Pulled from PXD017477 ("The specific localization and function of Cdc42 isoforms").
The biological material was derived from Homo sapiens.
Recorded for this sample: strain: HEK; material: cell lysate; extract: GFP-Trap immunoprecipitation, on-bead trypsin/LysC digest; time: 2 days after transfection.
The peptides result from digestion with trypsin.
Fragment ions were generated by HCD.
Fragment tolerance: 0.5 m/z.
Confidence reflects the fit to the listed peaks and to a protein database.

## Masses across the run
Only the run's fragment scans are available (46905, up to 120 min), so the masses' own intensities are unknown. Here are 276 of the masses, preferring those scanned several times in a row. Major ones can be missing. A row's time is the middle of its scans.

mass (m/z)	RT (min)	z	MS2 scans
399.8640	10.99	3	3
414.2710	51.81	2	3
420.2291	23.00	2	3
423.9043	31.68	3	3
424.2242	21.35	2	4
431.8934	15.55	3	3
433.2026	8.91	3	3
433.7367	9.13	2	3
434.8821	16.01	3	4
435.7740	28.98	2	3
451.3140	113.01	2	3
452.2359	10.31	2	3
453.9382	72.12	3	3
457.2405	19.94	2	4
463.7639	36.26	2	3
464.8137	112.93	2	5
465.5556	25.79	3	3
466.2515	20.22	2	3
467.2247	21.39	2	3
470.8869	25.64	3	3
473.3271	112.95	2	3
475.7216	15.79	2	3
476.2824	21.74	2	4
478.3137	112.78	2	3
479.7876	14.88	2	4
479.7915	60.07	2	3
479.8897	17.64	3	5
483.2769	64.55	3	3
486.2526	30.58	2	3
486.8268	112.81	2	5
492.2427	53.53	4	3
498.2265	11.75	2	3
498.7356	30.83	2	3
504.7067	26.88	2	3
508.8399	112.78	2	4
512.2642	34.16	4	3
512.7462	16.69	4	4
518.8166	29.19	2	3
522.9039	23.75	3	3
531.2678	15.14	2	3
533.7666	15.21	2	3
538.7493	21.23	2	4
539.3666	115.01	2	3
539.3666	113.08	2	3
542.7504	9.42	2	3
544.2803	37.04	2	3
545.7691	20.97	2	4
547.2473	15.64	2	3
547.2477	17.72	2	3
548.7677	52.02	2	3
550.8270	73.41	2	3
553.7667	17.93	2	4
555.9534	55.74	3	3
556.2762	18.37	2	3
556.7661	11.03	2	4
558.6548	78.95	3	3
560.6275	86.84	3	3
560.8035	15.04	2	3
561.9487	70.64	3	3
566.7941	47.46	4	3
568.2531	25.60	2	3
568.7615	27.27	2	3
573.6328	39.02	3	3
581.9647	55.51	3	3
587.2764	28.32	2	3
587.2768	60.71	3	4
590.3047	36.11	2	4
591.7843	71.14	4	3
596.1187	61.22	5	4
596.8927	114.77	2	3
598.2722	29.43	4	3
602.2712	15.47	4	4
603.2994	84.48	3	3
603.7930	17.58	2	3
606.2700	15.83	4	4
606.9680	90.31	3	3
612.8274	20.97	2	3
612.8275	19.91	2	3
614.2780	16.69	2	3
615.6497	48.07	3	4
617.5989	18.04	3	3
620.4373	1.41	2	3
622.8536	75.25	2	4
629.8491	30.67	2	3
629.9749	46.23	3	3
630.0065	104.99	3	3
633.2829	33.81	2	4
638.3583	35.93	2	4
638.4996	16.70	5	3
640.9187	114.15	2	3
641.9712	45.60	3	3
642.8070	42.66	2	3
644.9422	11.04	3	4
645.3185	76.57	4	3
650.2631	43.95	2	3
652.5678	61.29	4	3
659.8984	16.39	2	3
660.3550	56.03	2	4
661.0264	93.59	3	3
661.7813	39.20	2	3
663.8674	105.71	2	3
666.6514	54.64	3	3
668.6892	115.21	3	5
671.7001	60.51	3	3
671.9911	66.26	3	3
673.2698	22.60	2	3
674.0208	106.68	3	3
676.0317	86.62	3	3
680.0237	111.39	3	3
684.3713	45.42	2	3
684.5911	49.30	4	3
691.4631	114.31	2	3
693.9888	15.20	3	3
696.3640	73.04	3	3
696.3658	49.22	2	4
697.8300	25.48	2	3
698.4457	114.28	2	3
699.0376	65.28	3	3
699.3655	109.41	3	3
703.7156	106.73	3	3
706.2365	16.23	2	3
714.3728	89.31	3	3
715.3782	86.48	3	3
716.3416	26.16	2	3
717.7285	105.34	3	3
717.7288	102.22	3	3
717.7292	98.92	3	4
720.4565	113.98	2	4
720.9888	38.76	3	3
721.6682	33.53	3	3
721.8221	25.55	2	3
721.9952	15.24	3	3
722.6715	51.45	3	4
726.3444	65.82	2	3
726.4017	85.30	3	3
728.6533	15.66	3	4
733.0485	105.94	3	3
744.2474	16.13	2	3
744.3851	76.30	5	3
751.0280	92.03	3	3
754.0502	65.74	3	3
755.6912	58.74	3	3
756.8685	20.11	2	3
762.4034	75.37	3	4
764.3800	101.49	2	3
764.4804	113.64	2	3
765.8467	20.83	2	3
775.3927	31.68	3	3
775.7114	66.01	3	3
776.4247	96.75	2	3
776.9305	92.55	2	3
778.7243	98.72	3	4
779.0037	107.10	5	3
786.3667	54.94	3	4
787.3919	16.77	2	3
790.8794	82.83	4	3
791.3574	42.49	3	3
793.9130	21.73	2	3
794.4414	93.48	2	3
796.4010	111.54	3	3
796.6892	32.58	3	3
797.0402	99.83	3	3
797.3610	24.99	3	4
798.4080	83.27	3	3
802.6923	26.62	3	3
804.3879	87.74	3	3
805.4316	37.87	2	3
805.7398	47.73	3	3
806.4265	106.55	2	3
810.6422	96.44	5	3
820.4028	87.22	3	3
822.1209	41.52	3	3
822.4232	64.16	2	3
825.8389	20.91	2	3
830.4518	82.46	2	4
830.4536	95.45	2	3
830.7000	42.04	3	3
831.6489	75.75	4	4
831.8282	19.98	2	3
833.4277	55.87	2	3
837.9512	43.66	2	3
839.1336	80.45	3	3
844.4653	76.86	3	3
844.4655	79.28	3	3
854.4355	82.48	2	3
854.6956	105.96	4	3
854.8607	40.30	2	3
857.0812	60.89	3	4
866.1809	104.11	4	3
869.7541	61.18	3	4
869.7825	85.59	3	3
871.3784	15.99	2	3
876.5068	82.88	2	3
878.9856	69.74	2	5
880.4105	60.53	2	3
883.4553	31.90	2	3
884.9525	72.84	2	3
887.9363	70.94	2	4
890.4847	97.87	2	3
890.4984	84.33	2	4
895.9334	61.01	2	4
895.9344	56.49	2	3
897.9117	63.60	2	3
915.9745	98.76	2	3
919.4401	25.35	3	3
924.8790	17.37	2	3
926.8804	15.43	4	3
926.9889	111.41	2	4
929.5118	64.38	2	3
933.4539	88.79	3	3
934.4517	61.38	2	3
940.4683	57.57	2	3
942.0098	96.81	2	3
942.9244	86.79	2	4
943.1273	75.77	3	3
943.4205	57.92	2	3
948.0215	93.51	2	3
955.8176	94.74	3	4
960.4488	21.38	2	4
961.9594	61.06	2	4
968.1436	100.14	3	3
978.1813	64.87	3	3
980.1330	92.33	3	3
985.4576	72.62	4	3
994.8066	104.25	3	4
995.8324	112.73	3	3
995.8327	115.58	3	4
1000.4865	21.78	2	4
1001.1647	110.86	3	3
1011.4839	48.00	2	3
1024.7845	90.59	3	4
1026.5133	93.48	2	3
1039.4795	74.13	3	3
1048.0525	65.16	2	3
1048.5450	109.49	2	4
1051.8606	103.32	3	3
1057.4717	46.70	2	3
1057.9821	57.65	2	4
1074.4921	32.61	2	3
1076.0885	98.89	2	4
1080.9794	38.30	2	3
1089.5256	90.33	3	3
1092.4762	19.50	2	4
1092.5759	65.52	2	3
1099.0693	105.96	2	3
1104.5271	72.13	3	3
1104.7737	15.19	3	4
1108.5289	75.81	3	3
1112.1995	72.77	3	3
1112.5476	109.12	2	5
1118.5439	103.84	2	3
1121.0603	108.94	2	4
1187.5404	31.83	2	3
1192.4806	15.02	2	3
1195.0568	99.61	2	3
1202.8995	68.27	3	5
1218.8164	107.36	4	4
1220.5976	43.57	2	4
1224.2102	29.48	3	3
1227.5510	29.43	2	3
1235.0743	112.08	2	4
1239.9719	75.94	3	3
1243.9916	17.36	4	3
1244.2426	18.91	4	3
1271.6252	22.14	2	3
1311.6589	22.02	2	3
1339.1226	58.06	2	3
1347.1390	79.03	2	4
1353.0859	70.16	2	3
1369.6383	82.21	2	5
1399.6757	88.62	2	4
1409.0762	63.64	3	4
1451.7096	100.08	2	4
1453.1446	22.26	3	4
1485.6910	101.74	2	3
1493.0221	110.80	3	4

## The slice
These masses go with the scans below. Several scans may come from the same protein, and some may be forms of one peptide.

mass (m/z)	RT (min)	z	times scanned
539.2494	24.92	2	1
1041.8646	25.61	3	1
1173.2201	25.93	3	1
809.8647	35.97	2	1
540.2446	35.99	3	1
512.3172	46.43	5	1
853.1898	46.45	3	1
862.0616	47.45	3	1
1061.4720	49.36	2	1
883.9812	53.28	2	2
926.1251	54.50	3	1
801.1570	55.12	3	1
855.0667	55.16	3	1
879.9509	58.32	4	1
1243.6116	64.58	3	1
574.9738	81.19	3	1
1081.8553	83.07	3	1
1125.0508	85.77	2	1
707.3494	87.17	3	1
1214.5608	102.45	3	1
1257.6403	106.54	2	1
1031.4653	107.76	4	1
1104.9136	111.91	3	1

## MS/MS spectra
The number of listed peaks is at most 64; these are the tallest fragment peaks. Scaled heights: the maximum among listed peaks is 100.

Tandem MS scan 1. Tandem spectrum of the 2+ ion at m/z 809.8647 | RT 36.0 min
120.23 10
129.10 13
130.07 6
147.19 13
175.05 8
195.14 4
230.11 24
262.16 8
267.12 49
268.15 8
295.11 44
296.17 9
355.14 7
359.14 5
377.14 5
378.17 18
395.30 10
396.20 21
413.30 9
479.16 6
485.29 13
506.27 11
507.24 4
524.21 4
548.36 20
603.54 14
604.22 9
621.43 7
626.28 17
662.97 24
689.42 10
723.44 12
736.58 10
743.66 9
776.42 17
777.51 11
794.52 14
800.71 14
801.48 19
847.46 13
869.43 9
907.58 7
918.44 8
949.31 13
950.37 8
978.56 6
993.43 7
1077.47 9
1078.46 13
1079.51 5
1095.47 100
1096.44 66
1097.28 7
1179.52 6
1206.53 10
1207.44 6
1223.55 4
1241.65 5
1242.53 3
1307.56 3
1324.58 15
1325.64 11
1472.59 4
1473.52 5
Rank 1: FFTQPEKDFCNDK (prob. 90%)
From: Sister chromatid cohesion protein PDS5 homolog A (PDS5A, Q29RF7)
Fragment matches:
mz,ion
147.19,y1+ +K
262.16,y2+ +D
479.16,y4+ +CN
626.28,y5+ +F
869.43,y7+ +KD
1095.47,y9+ +PE
548.36,y9++
1223.55,y10+ +Q
1324.58,y11+ +T
662.97,y11++
736.58,y12++ +F
295.11,b2+ +FF
396.20,b3+ +T
524.21,b4+ +Q
621.43,b5+ +P
993.43,b8+ +EKD
1472.59,b12+
129.10,y1-H2O+
359.14,y3-NH3+
1077.47,y9-H2O+
1078.46,y9-NH3+
1206.53,y10-NH3+
1307.56,y11-NH3+
378.17,b3-H2O+
506.27,b4-H2O+
604.22,b5-NH3+
267.12,a2+
800.71,parent-H2O++
1079.51,y9-NH3+ M+1
1096.44,y9+ M+1
1207.44,y10-NH3+ M+1
1325.64,y11+ M+1
1473.52,b12+ M+1

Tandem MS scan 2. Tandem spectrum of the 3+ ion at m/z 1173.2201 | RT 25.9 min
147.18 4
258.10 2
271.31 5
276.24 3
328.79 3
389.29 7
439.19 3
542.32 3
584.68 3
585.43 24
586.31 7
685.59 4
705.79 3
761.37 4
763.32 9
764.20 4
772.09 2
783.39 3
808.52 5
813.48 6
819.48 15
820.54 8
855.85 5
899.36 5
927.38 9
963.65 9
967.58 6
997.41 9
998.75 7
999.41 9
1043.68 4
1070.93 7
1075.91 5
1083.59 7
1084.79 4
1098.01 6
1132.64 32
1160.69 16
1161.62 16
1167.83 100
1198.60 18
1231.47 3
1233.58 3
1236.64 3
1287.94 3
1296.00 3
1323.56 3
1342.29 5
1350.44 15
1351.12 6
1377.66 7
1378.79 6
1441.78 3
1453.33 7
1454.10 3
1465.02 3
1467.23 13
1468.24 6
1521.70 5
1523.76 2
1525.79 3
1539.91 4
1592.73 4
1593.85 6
Rank 1: NRGSGFGHNGVDGNGVGQSQAGSGSTPSEPHPVLEK (prob. 99%)
From: YTH domain-containing family protein 2 (YTHDF2, Q9Y5A9)
Fragment matches:
mz,ion
147.18,y1+ +K
276.24,y2+ +E
389.29,y3+ +L
585.43,y5+ +PV
819.48,y7+ +PH
1132.64,y10+ +PSE
1377.66,y13+ +GST
1521.70,y15+ +GS
761.37,y15++
1592.73,y16+ +A
997.41,y20++
1160.69,y24++
1523.76,y31++
271.31,b2+ +NR
813.48,b8+
927.38,b9+ +N
1083.59,b11+ +GV
542.32,b11++
1198.60,b12+ +D
1525.79,b16+
763.32,b16++
855.85,b18++ +GQ
963.65,b20++ +SQ
999.41,b21++ +A
1070.93,b23++ +GS
1350.44,b29++
1467.23,b31++ +PH
258.10,y2-H2O+
586.31,y5+ M+1
820.54,y7+ M+1
1084.79,b11+ M+1
1378.79,y13+ M+1

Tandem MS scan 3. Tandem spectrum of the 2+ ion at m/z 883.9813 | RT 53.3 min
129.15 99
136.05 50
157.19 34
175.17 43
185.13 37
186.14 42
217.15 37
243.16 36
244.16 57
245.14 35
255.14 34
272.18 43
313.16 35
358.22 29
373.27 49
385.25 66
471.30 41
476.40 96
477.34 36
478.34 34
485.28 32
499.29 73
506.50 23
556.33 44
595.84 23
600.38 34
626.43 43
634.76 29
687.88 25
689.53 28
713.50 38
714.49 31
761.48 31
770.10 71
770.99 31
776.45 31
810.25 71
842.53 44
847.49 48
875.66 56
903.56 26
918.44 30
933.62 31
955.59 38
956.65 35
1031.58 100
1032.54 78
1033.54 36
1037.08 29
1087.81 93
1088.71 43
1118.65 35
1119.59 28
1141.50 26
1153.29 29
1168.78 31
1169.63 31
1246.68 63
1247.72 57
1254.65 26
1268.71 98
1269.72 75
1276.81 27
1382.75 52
Rank 1: VERNPPAFTELQLPR (prob. 99%)
From: 2',5'-phosphodiesterase 12 (PDE12, Q6L8Q7)
Fragment matches:
mz,ion
175.17,y1+ +R
272.18,y2+ +P
626.43,y5+ +LQL
1268.71,y11+
634.76,y11++
1382.75,y12+ +N
770.10,y13++ +R
499.29,b4+
1141.50,b10+
1254.65,b11+ +L
471.30,a4+
385.25,y3+ or b3+
1269.72,y11+ M+1

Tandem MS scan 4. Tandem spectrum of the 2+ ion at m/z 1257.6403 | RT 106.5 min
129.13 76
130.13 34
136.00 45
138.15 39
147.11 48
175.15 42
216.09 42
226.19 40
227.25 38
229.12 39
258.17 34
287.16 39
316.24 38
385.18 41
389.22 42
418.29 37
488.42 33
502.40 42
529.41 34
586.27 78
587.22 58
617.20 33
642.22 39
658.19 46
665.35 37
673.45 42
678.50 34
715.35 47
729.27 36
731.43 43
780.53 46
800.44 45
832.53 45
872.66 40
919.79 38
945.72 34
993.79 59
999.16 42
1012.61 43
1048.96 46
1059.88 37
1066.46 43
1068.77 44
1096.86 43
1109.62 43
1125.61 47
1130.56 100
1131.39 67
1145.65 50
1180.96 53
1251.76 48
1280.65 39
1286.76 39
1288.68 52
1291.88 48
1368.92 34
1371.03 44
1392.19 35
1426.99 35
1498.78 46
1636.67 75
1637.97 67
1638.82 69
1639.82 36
Rank 1: SQALEFPDQPDIAEDLKDLITR (prob. 90%)
From: Calcium/calmodulin-dependent protein kinase kinase 2 (CAMKK2, Q96RR4)
Fragment matches:
mz,ion
175.15,y1+ +R
389.22,y3+ +IT
502.40,y4+ +L
617.20,y5+ +D
1286.76,y11+
1498.78,y13+ +PD
993.79,y17++
216.09,b2+ +SQ
287.16,b3+ +A
529.41,b5+ +LE

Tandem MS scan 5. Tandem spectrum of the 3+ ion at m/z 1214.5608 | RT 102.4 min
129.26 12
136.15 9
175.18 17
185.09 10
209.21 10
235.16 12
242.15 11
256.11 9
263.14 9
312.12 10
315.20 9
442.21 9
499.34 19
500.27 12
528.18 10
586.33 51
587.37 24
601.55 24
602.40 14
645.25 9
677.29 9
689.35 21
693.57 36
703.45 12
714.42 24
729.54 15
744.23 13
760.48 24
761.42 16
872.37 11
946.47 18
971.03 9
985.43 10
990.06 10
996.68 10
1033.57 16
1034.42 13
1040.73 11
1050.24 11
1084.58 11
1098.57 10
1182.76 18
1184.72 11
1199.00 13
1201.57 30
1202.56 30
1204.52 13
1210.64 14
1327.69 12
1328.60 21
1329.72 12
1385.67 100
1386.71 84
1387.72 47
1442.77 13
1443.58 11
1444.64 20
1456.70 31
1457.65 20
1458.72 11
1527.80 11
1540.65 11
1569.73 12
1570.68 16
Rank 1: DFVNEAISHWELQSEGGQSAAPSPASWACSPNLR (prob. 90%)
From: 5-cytosine rRNA methyltransferase NSUN4 (NSUN4, Q96CB9)
Fragment matches:
mz,ion
175.18,y1+ +R
499.34,y4+ +PNL
586.33,y5+ +S
689.35,y6+ +C
760.48,y7+ +A
946.47,y8+ +W
1033.57,y9+ +S
1201.57,y11+ +PA
601.55,y11++
1385.67,y13+ +PS
693.57,y13++
1456.70,y14+ +A
1527.80,y15+ +A
872.37,y17++ +QS
263.14,b2+ +DF
1328.60,b11+
1569.73,b13+ +LQ
1084.58,b20-H2O++
235.16,a2+
587.37,y5+ M+1
1034.42,y9+ M+1
1329.72,b11+ M+1
1386.71,y13+ M+1
1457.65,y14+ M+1

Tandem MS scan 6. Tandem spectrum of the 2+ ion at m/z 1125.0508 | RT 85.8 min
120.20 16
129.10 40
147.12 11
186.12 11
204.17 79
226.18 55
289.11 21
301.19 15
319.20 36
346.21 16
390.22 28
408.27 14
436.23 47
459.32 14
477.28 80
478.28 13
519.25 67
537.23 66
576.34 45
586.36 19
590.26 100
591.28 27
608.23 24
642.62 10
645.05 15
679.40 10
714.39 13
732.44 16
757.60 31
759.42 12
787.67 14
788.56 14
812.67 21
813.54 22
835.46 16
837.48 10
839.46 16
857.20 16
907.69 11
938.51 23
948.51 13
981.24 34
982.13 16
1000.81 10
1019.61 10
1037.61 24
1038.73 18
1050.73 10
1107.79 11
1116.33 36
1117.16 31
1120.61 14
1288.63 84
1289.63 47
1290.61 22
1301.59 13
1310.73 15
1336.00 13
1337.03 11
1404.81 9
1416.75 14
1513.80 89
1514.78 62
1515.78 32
Rank 1: [+42.0106]-MDFTAQPKPATALCGVVSADGK (prob. 90%)
From: Sister chromatid cohesion protein PDS5 homolog A (PDS5A, Q29RF7)
Fragment matches:
mz,ion
147.12,y1+ +K
204.17,y2+ +G
319.20,y3+ +D
390.22,y4+ +A
477.28,y5+ +S
576.34,y6+ +V
732.44,y8+ +GV
835.46,y9+ +C
948.51,y10+ +L
1019.61,y11+ +A
1120.61,y12+ +T
1288.63,y14+ +PA
645.05,y14++
1416.75,y15+ +K
1513.80,y16+ +P
757.60,y16++
857.20,y18++ +AQ
907.69,y19++ +T
981.24,y20++ +F
289.11,b2+ +[+42.0106]-MD
436.23,b3+ +F
537.23,b4+ +T
608.23,b5+ +A
1301.59,b12+
759.42,b14++ +LC
837.48,b16++ +GV
129.10,y1-H2O+
186.12,y2-H2O+
301.19,y3-H2O+
459.32,y5-H2O+
714.39,y8-H2O+
519.25,b4-H2O+
590.26,b5-H2O+
408.27,a3+
1116.33,parent-H2O++
120.20,F immonium
478.28,y5+ M+1
591.28,b5-H2O+ M+1
1289.63,y14+ M+1
1514.78,y16+ M+1

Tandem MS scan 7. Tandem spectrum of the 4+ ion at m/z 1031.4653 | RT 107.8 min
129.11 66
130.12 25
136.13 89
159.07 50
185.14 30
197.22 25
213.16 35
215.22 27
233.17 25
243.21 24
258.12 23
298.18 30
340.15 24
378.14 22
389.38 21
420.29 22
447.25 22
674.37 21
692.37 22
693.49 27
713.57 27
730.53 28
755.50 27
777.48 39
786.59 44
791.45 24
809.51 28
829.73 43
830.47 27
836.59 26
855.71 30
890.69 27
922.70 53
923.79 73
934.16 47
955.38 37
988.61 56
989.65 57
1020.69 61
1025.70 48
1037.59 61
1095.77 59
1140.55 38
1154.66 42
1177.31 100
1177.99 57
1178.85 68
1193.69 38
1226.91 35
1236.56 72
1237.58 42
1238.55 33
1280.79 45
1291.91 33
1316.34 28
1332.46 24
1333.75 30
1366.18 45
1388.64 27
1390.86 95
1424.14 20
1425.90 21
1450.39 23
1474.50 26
Rank 1: NNKPLYSFEDNADYVYDVMWSPTHPALFACVDGMGR (prob. 90%)
From: Cytoplasmic dynein 1 intermediate chain 2 (DYNC1I2, Q13409)
Fragment matches:
mz,ion
420.29,y4+
955.38,y9+
1236.56,y12+ +PAL
1474.50,y14+ +TH
786.59,y15++ +P
988.61,y18++ +MWS
692.37,y19+++ +V
1095.77,y20++ +D
1177.31,y21++ +Y
1226.91,y22++ +V
730.53,b6+
836.59,b14++
215.22,y2-NH3+
791.45,y8-NH3+
340.15,b3-NH3+
1316.34,b22-H2O++
136.13,Y immonium
159.07,W immonium
1237.58,y12+ M+1

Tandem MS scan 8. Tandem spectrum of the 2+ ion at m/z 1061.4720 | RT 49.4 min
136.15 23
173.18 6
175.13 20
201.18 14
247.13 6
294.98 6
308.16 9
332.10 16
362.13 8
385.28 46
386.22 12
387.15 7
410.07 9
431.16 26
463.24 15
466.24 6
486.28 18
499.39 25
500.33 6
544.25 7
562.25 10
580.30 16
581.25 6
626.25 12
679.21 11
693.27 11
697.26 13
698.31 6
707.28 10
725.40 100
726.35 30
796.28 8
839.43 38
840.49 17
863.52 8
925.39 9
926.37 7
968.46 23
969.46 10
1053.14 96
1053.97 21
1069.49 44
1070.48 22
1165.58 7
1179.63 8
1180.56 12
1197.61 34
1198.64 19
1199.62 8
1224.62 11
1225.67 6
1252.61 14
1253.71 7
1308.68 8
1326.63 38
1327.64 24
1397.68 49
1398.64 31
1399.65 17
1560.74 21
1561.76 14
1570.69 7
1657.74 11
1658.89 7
Rank 1: VTDDMYAEQTENPENPLR (prob. 99%)
From: Transcriptional regulator QRICH1 (QRICH1, Q2TAL8)
Fragment matches:
mz,ion
175.13,y1+ +R
385.28,y3+ +PL
499.39,y4+ +N
725.40,y6+ +PE
839.43,y7+ +N
968.46,y8+ +E
1069.49,y9+ +T
1197.61,y10+ +Q
1326.63,y11+ +E
1397.68,y12+ +A
1560.74,y13+ +Y
201.18,b2+ +VT
431.16,b4+ +DD
562.25,b5+ +M
796.28,b7+ +YA
925.39,b8+ +E
1179.63,y10-H2O+
1180.56,y10-NH3+
1308.68,y11-H2O+
544.25,b5-H2O+
707.28,b6-H2O+
173.18,a2+
697.26,a6+
136.15,Y immonium
386.22,y3+ M+1
500.33,y4+ M+1
726.35,y6+ M+1
840.49,y7+ M+1
969.46,y8+ M+1
1070.48,y9+ M+1
1198.64,y10+ M+1
1327.64,y11+ M+1
1398.64,y12+ M+1
1561.76,y13+ M+1

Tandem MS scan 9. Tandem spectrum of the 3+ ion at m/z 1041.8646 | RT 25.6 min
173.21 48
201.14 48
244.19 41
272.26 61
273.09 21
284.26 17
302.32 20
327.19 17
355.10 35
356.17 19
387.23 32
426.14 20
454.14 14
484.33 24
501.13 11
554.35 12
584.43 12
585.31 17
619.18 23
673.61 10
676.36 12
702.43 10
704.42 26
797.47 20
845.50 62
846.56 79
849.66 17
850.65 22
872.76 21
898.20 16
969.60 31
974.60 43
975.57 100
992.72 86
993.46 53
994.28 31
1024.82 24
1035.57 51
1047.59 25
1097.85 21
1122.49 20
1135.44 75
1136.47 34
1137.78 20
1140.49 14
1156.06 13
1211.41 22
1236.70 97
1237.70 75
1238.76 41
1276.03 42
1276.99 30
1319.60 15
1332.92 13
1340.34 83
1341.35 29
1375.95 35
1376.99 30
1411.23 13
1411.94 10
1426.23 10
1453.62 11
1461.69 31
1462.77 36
Rank 1: TVTAAGAEN(+0.98)IQQKTDEKVDESGPPAPSKPR isolated at M+1 (prob. 40%); TVTAAGAENIQQ(+0.98)KTDEKVDESGPPAPSKPR isolated at M+1 (prob. 20%); TVTAAGAENIQ(+0.98)QKTDEKVDESGPPAPSKPR isolated at M+1 (prob. 15%); TVTAAGAENIQQKTDEKVDESGPPAPSKPR isolated at M+2 (prob. 10%)
From: Sister chromatid cohesion protein PDS5 homolog A (PDS5A, Q29RF7)
Fragment matches (top candidate):
mz,ion
272.26,y2+ +PR
244.19,y4++ +SK
584.43,y5+ +P
849.66,y8+ +PPA
454.14,y9++ +G
993.46,y10+ +S
1122.49,y11+ +E
797.47,y15++
969.60,y18++ +KTD
1097.85,y20++ +QQ
1276.03,y23++ +EN(+0.98)I
1340.34,y25++ +GA
1375.95,y26++ +A
1411.23,y27++ +A
1461.69,y28++ +T
201.14,b2+ +TV
302.32,b3+ +T
501.13,b6+ +AAG
1137.78,b22++
1426.23,b28++
1319.60,y13-NH3+
284.26,b3-H2O+
426.14,b5-H2O+
554.35,b7-H2O+
173.21,a2+
1035.57,parent-H2O+++
994.28,y10+ M+1

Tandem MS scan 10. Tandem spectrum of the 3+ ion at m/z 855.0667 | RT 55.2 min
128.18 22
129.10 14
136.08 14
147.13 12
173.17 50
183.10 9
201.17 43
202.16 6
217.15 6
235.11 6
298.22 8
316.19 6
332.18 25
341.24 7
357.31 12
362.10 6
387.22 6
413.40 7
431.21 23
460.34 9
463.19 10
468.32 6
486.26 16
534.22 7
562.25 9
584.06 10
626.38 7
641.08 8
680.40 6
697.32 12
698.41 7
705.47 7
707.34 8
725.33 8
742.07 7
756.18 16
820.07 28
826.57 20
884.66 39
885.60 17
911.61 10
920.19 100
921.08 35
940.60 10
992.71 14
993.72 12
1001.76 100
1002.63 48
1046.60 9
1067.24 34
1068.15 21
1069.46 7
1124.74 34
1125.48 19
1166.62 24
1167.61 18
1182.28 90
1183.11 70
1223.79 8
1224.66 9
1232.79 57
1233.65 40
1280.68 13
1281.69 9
Compared with scan 8, this peptide measures about 441.25 Da heavier. The peaks in common include scan 8's b2+, b4+ and b5+. Moved by the same mass: scan 8's y3+ to 826.57 (y7+ here), y4+ to 940.60 (y8+ here), y6+ to 1166.62 (y10+ here), y7+ to 1280.68 (y11+ here).
Rank 1: VTDDMYAEQTENPENPLRCPIK (prob. 90%)
From: Transcriptional regulator QRICH1 (QRICH1, Q2TAL8)
Fragment matches:
mz,ion
147.13,y1+ +K
357.31,y3+ +PI
460.34,y4+ +C
826.57,y7+ +PLR
940.60,y8+ +N
1069.46,y9+ +E
1166.62,y10+ +P
1280.68,y11+ +N
641.08,y11++
705.47,y12++ +E
756.18,y13++ +T
820.07,y14++ +Q
884.66,y15++ +E
920.19,y16++ +A
1001.76,y17++ +Y
1067.24,y18++ +M
1124.74,y19++ +D
1182.28,y20++ +D
1232.79,y21++ +T
201.17,b2+ +VT
316.19,b3+ +D
431.21,b4+ +D
562.25,b5+ +M
725.33,b6+ +Y
463.19,b8++ +AE
992.71,y17-H2O++
1223.79,y21-H2O++
183.10,b2-H2O+
298.22,b3-H2O+
707.34,b6-H2O+
173.17,a2+
534.22,a5+
584.06,y10++ or y15-H2O+++
136.08,Y immonium
1167.61,y10+ M+1
1281.69,y11+ M+1

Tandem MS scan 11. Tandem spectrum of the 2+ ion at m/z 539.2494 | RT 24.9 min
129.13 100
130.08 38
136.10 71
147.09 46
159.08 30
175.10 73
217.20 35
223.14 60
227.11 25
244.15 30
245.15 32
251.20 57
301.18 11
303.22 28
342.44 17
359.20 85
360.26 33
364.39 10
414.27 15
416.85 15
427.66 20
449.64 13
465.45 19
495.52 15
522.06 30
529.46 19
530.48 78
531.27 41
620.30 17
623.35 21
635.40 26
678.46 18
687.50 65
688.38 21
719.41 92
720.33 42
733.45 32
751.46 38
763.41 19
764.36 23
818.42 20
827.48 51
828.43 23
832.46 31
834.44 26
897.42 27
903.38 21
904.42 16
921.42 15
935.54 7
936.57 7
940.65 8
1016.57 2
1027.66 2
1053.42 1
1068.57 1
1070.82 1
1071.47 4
Rank 1: unassigned

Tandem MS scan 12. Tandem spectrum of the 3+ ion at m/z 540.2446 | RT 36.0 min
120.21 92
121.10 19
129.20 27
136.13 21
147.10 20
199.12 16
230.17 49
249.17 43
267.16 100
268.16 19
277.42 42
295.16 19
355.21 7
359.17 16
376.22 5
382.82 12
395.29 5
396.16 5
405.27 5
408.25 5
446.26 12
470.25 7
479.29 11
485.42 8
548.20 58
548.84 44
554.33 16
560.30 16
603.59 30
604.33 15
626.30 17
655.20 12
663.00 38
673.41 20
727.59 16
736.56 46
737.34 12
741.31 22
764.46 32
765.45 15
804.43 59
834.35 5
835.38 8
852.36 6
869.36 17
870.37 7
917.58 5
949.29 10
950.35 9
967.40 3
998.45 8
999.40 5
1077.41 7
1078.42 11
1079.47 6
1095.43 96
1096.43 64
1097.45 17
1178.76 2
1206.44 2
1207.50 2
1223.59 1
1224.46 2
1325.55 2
The same neutral mass as scan 1, in a different charge state and at about the same time. Shared peaks include scan 1's y4+, y5+, y7+, y9+, y9++, y10+, y11++ and y12++.
Rank 1: FFTQPEKDFCNDK (prob. 90%)
From: Sister chromatid cohesion protein PDS5 homolog A (PDS5A, Q29RF7)
Fragment matches:
mz,ion
147.10,y1+ +K
376.22,y3+ +ND
479.29,y4+ +C
626.30,y5+ +F
741.31,y6+ +D
869.36,y7+ +K
998.45,y8+ +E
1095.43,y9+ +P
548.20,y9++
1223.59,y10+ +Q
663.00,y11++ +T
736.56,y12++ +F
295.16,b2+ +FF
396.16,b3+ +T
129.20,y1-H2O+
359.17,y3-NH3+
852.36,y7-NH3+
1077.41,y9-H2O+
1078.42,y9-NH3+
604.33,b5-NH3+
267.16,a2+
120.21,F immonium
870.37,y7+ M+1
999.40,y8+ M+1
1079.47,y9-NH3+ M+1
1096.43,y9+ M+1

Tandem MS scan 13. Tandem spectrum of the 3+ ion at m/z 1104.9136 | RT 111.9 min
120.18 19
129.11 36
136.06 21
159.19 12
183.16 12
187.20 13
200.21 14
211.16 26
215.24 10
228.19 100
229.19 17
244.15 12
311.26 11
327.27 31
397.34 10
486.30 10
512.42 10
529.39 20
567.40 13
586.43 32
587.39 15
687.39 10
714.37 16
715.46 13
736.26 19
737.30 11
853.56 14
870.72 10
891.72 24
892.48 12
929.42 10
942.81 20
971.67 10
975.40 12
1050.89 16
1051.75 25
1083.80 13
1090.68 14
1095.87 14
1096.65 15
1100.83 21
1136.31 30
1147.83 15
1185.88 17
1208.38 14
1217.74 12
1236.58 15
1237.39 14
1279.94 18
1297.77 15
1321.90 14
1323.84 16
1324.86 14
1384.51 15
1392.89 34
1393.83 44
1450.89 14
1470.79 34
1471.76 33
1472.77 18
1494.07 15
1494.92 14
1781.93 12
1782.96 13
Rank 1: VQVSDPESTVAVAFTPTIPHCSMATLIGLSIK (prob. 90%)
From: Cytosolic iron-sulfur assembly component 2B (CIAO2B, Q9Y3D0)
Fragment matches:
mz,ion
567.40,y11++
687.39,y13++ +HC
1470.79,y14+ +P
736.26,y14++
1781.93,y17+ +PTI
891.72,y17++
1100.83,y21++
1136.31,y22++ +A
1185.88,y23++ +V
1279.94,y25++ +ST
853.56,y25+++
1392.89,y27++ +PE
1494.07,y29++ +SD
228.19,b2+ +VQ
327.27,b3+ +V
529.39,b5+ +SD
1090.68,b21++
129.11,y1-H2O+
211.16,b2-NH3+
397.34,b4-NH3+
1096.65,b11-NH3+
200.21,a2+
1236.58,y12+ or y24++
120.18,F immonium
1471.76,y14+ M+1
1782.96,y17+ M+1

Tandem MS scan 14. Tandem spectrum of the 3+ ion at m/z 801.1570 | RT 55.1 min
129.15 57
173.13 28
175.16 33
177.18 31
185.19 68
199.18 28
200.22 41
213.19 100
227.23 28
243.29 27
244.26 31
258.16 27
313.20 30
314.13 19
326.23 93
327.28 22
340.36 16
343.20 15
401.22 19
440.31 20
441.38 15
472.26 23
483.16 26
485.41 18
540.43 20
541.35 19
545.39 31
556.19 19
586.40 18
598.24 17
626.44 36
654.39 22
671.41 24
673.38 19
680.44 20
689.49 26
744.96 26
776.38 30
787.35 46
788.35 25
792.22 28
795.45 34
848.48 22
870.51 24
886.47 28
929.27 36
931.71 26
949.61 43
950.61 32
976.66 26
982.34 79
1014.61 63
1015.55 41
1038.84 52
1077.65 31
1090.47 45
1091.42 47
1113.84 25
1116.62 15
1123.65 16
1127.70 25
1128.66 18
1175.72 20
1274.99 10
Rank 1: VLLLTGKPKPAGVLGAVNKPLSATG (prob. 99%)
From: Sister chromatid cohesion protein PDS5 homolog A (PDS5A, Q29RF7)
Fragment matches:
mz,ion
177.18,y2+ +TG
545.39,y6+
673.38,y7+ +K
787.35,y8+ +N
886.47,y9+ +V
1014.61,y11+ +GA
1127.70,y12+ +L
931.71,y20++
982.34,y21++ +T
1038.84,y22++ +L
213.19,b2+ +VL
326.23,b3+ +L
540.43,b5+ +LT
1175.72,b12+
1274.99,b13+ +V
929.27,b19++
1077.65,b22++ +PLS
776.38,b24+++ +AT
185.19,a2+
795.45,parent-H2O+++
788.35,y8+ M+1
1015.55,y11+ M+1
1128.66,y12+ M+1

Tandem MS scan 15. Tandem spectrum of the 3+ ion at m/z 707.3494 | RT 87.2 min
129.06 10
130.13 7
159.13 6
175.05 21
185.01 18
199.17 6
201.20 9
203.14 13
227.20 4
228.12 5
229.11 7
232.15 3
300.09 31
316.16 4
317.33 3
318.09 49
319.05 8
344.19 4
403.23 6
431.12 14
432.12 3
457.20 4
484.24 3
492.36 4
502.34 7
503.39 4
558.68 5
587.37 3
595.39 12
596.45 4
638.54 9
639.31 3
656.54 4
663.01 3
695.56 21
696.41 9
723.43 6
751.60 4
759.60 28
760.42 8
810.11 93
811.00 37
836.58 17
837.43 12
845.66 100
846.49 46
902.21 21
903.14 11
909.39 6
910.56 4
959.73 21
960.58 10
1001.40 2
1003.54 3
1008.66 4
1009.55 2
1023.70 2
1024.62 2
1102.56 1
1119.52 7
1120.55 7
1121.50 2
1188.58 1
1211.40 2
Rank 1: DSDLATQNRPLWQCFLGR (prob. 90%)
From: Sister chromatid cohesion protein PDS5 homolog A (PDS5A, Q29RF7)
Fragment matches:
mz,ion
175.05,y1+ +R
232.15,y2+ +G
492.36,y4+ +FL
595.39,y5+ +C
723.43,y6+ +Q
909.39,y7+ +W
1119.52,y9+ +PL
638.54,y10++ +R
695.56,y11++ +N
759.60,y12++ +Q
810.11,y13++ +T
845.66,y14++ +A
902.21,y15++ +L
959.73,y16++ +D
203.14,b2+ +DS
318.09,b3+ +D
431.12,b4+ +L
502.34,b5+ +A
1001.40,b9+
836.58,y14-H2O++
185.01,b2-H2O+
300.09,b3-H2O+
484.24,b5-H2O+
403.23,a4+
159.13,W immonium
432.12,b4+ M+1
596.45,y5+ M+1
910.56,y7+ M+1

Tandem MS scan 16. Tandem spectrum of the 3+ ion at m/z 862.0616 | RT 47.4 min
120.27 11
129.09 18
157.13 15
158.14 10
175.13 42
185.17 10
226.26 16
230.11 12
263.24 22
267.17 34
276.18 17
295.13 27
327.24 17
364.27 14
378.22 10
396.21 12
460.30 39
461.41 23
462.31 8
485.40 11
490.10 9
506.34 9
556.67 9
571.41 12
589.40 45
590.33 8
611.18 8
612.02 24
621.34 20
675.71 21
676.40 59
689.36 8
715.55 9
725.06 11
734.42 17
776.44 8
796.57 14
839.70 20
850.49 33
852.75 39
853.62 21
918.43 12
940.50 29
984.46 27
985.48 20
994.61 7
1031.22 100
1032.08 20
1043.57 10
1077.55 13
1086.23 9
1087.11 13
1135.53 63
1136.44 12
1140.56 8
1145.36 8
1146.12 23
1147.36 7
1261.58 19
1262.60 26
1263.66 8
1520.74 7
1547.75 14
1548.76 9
Against scan 1, the neutral mass is about 965.45 Da heavier. Shared peaks include scan 1's b2+ and b3+. Shifted by that mass, divided by the ion's charge: that scan's y9++ to 1031.22 (y17++ here), y11++ to 1145.36 (y19++ here).
Rank 1: FFTQPEKDFCNDKSYISEETR (prob. 90%)
From: Sister chromatid cohesion protein PDS5 homolog A (PDS5A, Q29RF7)
Fragment matches:
mz,ion
175.13,y1+ +R
276.18,y2+ +T
734.42,y6+
984.46,y8+ +SY
796.57,y13++
1031.22,y17++
1145.36,y19++ +TQ
295.13,b2+ +FF
396.21,b3+ +T
1140.56,b9+
157.13,y1-H2O+
1086.23,y18-H2O++
378.22,b3-H2O+
506.34,b4-H2O+
267.17,a2+
850.49,a7+
621.34,y5+ or b5+
985.48,y8+ M+1

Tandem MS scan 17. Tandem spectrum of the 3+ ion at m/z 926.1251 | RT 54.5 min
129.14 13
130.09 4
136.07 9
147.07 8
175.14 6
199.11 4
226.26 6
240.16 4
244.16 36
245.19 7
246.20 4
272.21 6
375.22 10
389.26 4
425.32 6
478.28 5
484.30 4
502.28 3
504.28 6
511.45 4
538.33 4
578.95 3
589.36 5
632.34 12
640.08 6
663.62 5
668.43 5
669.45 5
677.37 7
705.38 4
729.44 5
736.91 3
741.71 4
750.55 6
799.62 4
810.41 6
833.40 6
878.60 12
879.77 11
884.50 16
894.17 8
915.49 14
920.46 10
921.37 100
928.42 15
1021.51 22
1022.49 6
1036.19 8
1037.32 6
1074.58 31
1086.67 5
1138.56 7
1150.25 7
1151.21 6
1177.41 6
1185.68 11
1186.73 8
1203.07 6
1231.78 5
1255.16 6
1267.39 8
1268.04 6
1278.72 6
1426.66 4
Rank 1: KEGGQYGLVAACAAGGQGHAMIVEAYPK (prob. 90%)
From: Trifunctional enzyme subunit beta, mitochondrial (HADHB, P55084)
Fragment matches:
mz,ion
147.07,y1+ +K
244.16,y2+ +P
478.28,y4+ +AY
1021.51,y9+
511.45,y9++
729.44,y14++
1203.07,y24++
1231.78,y25++ +G
833.40,b8+
1074.58,b11+ +VAA
1177.41,b12+ +C
1036.19,b22++
1150.25,b24++ +VE
1185.68,b25++ +A
129.14,y1-H2O+
389.26,y3-H2O+
915.49,b9-NH3+
878.60,b19++ or y18-H2O++
920.46,parent-H2O+++
136.07,Y immonium
1022.49,y9+ M+1

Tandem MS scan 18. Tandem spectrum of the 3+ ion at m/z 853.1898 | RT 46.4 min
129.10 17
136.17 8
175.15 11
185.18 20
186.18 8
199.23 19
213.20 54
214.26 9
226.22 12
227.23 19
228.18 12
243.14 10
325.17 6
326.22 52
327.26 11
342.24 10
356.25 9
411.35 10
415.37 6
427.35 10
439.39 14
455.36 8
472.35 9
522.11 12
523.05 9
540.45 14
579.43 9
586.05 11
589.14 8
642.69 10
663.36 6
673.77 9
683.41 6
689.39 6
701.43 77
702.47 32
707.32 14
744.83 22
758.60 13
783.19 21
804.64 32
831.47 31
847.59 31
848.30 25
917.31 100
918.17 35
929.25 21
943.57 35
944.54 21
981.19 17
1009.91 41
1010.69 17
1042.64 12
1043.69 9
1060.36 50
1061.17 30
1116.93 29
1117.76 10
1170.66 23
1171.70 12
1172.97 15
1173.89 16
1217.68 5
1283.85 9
Relative to scan 14, the neutral mass is about 156.10 Da heavier. Shared peaks include scan 14's b2+, b3+, b5+ and b19++. Shifted by that mass: scan 14's y6+ to 701.43 (y7+ here), y8+ to 943.57 (y9+ here), y9+ to 1042.64 (y10+ here), y11+ to 1170.66 (y12+ here), y12+ to 1283.85 (y13+ here).
Rank 1: VLLLTGKPKPAGVLGAVNKPLSATGR (prob. 99%)
From: Sister chromatid cohesion protein PDS5 homolog A (PDS5A, Q29RF7)
Fragment matches:
mz,ion
175.15,y1+ +R
701.43,y7+
415.37,y8++ +K
943.57,y9+ +N
472.35,y9++
1042.64,y10+ +V
522.11,y10++
1170.66,y12+ +GA
586.05,y12++
1283.85,y13+ +L
642.69,y13++
804.64,y17++
917.31,y19++ +PK
981.19,y20++ +K
1009.91,y21++ +G
673.77,y21+++
1060.36,y22++ +T
1116.93,y23++ +L
744.83,y23+++
213.20,b2+ +VL
326.22,b3+ +L
439.39,b4+ +L
540.45,b5+ +T
758.60,b16++
929.25,b19++ +VNK
185.18,a2+
411.35,a4+
579.43,b6-H2O+ or y18+++
847.59,parent-H2O+++
702.47,y7+ M+1
944.54,y9+ M+1
1043.69,y10+ M+1
1171.70,y12+ M+1

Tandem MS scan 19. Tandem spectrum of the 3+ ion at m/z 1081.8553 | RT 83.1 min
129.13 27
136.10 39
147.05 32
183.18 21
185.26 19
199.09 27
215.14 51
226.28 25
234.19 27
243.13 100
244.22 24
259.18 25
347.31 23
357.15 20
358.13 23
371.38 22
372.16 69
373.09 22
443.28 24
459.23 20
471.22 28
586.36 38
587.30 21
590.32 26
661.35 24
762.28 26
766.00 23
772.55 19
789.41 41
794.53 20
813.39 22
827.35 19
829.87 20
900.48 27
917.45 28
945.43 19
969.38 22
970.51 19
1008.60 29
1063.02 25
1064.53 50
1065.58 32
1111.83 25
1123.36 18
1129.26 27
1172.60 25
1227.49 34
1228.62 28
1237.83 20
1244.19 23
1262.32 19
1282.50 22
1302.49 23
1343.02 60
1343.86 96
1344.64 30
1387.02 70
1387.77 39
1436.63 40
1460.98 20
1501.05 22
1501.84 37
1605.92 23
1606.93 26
Rank 1: unidentified

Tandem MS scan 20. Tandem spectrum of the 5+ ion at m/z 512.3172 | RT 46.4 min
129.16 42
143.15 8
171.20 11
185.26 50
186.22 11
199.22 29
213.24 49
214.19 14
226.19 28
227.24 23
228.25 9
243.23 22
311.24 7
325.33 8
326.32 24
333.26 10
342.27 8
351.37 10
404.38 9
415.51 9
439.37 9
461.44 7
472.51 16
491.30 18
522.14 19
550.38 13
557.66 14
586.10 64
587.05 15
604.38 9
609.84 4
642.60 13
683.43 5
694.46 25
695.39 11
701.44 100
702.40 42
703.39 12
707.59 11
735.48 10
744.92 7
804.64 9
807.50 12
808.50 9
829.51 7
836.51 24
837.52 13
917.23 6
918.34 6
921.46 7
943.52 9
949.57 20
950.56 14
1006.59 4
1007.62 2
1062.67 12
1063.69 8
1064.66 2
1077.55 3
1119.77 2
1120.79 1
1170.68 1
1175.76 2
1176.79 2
Same neutral mass as scan 18, in a different charge state and at about the same time. Recurring here: that scan's y8++, y9+, y9++, y12+, y12++, y13++, y19++ and y23+++.
Rank 1: VLLLTGKPKPAGVLGAVNKPLSATGR (prob. 99%)
From: Sister chromatid cohesion protein PDS5 homolog A (PDS5A, Q29RF7)
Fragment matches:
mz,ion
333.26,y3+ +TGR
404.38,y4+ +A
491.30,y5+ +S
604.38,y6+ +L
701.44,y7+ +P
351.37,y7++
829.51,y8+ +K
415.51,y8++
943.52,y9+ +N
472.51,y9++
1170.68,y12+ +GAV
586.10,y12++
642.60,y13++ +L
917.23,y19++
744.92,y23+++
213.24,b2+ +VL
326.32,b3+ +L
439.37,b4+ +L
1175.76,b12+
694.46,b14++ +VL
185.26,a2+
804.64,y17++ or b8-H2O+
702.40,y7+ M+1

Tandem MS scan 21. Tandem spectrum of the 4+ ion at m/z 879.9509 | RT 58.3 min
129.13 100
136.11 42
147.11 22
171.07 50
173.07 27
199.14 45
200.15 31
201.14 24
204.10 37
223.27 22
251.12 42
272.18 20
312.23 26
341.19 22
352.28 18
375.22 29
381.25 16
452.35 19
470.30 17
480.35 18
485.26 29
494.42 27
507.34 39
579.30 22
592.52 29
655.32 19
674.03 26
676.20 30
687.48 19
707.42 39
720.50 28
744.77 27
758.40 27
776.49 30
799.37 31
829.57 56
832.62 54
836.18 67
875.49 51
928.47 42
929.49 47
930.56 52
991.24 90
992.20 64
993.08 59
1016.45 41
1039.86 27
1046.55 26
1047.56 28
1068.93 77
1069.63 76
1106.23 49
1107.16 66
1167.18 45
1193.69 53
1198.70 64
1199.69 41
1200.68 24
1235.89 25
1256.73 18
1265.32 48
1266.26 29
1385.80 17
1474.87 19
Rank 1: TPLSAAAHTHPVYCVNVVGTQNAHNLISISTDGK isolated at M+1 (prob. 90%)
From: Cytoplasmic dynein 1 intermediate chain 2 (DYNC1I2, Q13409)
Fragment matches:
mz,ion
147.11,y1+ +K
204.10,y2+ +G
507.34,y5+ +STD
707.42,y7+ +SI
1047.56,y10+ +NLI
1167.18,y22++
1265.32,y24++ +PV
1016.45,y29+++
1039.86,y30+++ +A
1068.93,y31+++ +S
199.14,b2+ +TP
312.23,b3+ +L
470.30,b5+ +SA
375.22,b8++ +AAH
494.42,b10++ +TH
592.52,b12++ +PV
129.13,y1-H2O+
381.25,b4-H2O+
452.35,b5-H2O+
171.07,a2+
674.03,b13++ or b20+++
875.49,parent-H2O++++
136.11,Y immonium

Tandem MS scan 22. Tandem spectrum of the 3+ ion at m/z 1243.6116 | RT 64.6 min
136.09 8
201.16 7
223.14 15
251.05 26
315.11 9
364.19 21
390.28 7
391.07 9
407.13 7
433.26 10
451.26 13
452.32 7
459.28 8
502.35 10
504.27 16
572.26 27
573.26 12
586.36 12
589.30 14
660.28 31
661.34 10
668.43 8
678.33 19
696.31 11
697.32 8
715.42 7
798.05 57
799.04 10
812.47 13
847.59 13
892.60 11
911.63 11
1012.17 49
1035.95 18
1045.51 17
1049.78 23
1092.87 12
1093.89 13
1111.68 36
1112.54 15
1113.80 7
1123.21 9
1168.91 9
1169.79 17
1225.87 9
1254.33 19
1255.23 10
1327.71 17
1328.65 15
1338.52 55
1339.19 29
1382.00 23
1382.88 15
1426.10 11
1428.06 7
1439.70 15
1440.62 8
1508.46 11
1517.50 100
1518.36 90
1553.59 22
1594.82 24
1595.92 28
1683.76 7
Rank 1: SYLSSSAPSSSPAGLDGSQQGAVPGLGPKPGCTDLGTGPK (prob. 90%)
From: LIM domain-containing protein 1 (LIMD1, Q9UGP4)
Fragment matches:
mz,ion
459.28,y5+
572.26,y6+ +L
1045.51,y11+
1327.71,y14+ +GPK
1594.82,y17+ +PGL
798.05,y17++
847.59,y18++ +V
911.63,y20++ +GA
1111.68,y24++
1168.91,y25++ +D
1225.87,y26++ +L
1254.33,y27++ +G
1338.52,y29++ +PA
892.60,y29+++
1517.50,y33++
1012.17,y33+++
1093.89,y36+++ +SSA
1683.76,y37++ +S
251.05,b2+ +SY
364.19,b3+ +L
451.26,b4+ +S
696.31,b7+ +SSA
1508.46,y33-H2O++
433.26,b4-H2O+
678.33,b7-H2O+
223.14,a2+
668.43,a7+
136.09,Y immonium
573.26,y6+ M+1
1328.65,y14+ M+1

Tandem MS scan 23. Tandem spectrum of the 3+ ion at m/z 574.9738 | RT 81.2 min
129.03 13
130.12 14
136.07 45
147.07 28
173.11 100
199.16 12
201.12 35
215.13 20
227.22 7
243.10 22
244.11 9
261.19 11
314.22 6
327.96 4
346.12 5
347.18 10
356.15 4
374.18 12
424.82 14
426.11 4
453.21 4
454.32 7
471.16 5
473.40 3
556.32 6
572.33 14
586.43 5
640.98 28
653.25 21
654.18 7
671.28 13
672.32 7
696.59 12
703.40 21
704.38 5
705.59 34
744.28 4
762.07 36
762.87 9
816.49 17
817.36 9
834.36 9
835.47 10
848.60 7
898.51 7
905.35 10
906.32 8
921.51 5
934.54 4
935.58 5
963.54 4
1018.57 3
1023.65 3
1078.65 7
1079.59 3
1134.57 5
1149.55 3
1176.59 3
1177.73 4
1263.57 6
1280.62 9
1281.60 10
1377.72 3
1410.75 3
Rank 1: SIIECVDDFRVVSLK (prob. 90%)
From: SEC23-interacting protein (SEC23IP, Q9Y6Y8)
Fragment matches:
mz,ion
147.07,y1+ +K
347.18,y3+ +SL
848.60,y7+
424.82,y7++
963.54,y8+ +D
1078.65,y9+ +D
1177.73,y10+ +V
1280.62,y11+ +C
640.98,y11++
705.59,y12++ +E
762.07,y13++ +I
201.12,b2+ +SI
314.22,b3+ +I
129.03,y1-H2O+
130.12,y1-NH3+
243.10,y2-NH3+
473.40,y8-H2O++
1263.57,y11-NH3+
696.59,y12-H2O++
173.11,a2+
1079.59,y9+ M+1

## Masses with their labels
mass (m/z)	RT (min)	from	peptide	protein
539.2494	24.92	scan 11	unknown	-
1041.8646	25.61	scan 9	TVTAAGAEN(+0.98)IQQKTDEKVDESGPPAPSKPR isolated at M+1 (uncertain)	PDS5A
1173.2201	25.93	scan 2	NRGSGFGHNGVDGNGVGQSQAGSGSTPSEPHPVLEK	YTHDF2
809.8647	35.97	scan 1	FFTQPEKDFCNDK	PDS5A
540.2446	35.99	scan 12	FFTQPEKDFCNDK	PDS5A
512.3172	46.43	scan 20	VLLLTGKPKPAGVLGAVNKPLSATGR	PDS5A
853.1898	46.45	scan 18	VLLLTGKPKPAGVLGAVNKPLSATGR	PDS5A
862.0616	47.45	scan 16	FFTQPEKDFCNDKSYISEETR	PDS5A
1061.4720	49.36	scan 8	VTDDMYAEQTENPENPLR	QRICH1
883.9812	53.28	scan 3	VERNPPAFTELQLPR	PDE12
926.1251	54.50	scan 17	KEGGQYGLVAACAAGGQGHAMIVEAYPK	HADHB
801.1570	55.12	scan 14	VLLLTGKPKPAGVLGAVNKPLSATG	PDS5A
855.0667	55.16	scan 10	VTDDMYAEQTENPENPLRCPIK	QRICH1
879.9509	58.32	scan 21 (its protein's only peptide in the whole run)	TPLSAAAHTHPVYCVNVVGTQNAHNLISISTDGK isolated at M+1	DYNC1I2 (rests on one peptide)
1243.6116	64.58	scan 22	SYLSSSAPSSSPAGLDGSQQGAVPGLGPKPGCTDLGTGPK	LIMD1
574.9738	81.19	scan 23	SIIECVDDFRVVSLK	SEC23IP
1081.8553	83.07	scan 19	unknown	-
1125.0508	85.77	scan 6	[+42.0106]-MDFTAQPKPATALCGVVSADGK	PDS5A
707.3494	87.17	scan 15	DSDLATQNRPLWQCFLGR	PDS5A
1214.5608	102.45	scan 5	DFVNEAISHWELQSEGGQSAAPSPASWACSPNLR	NSUN4
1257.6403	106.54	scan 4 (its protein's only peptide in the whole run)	SQALEFPDQPDIAEDLKDLITR	CAMKK2 (rests on one peptide)
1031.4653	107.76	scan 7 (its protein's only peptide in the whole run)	NNKPLYSFEDNADYVYDVMWSPTHPALFACVDGMGR	DYNC1I2 (rests on one peptide)
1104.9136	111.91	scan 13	VQVSDPESTVAVAFTPTIPHCSMATLIGLSIK	CIAO2B

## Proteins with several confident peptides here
- Scans 1, 6, 9, 12, 14, 15, 16, 18 and 20: 7 peptides of Sister chromatid cohesion protein PDS5 homolog A (PDS5A, Q29RF7). These scans cover residues 1-22, 314-331, 1107-1153 and 1240-1269 of its 1337 residues.
- Scans 7 and 21: 2 peptides of Cytoplasmic dynein 1 intermediate chain 2 (DYNC1I2, Q13409). These scans cover residues 373-406 and 513-548 of its 638 residues.
- Scans 8 and 10: 2 peptides of Transcriptional regulator QRICH1 (QRICH1, Q2TAL8). These scans cover residues 683-704 of its 776 residues.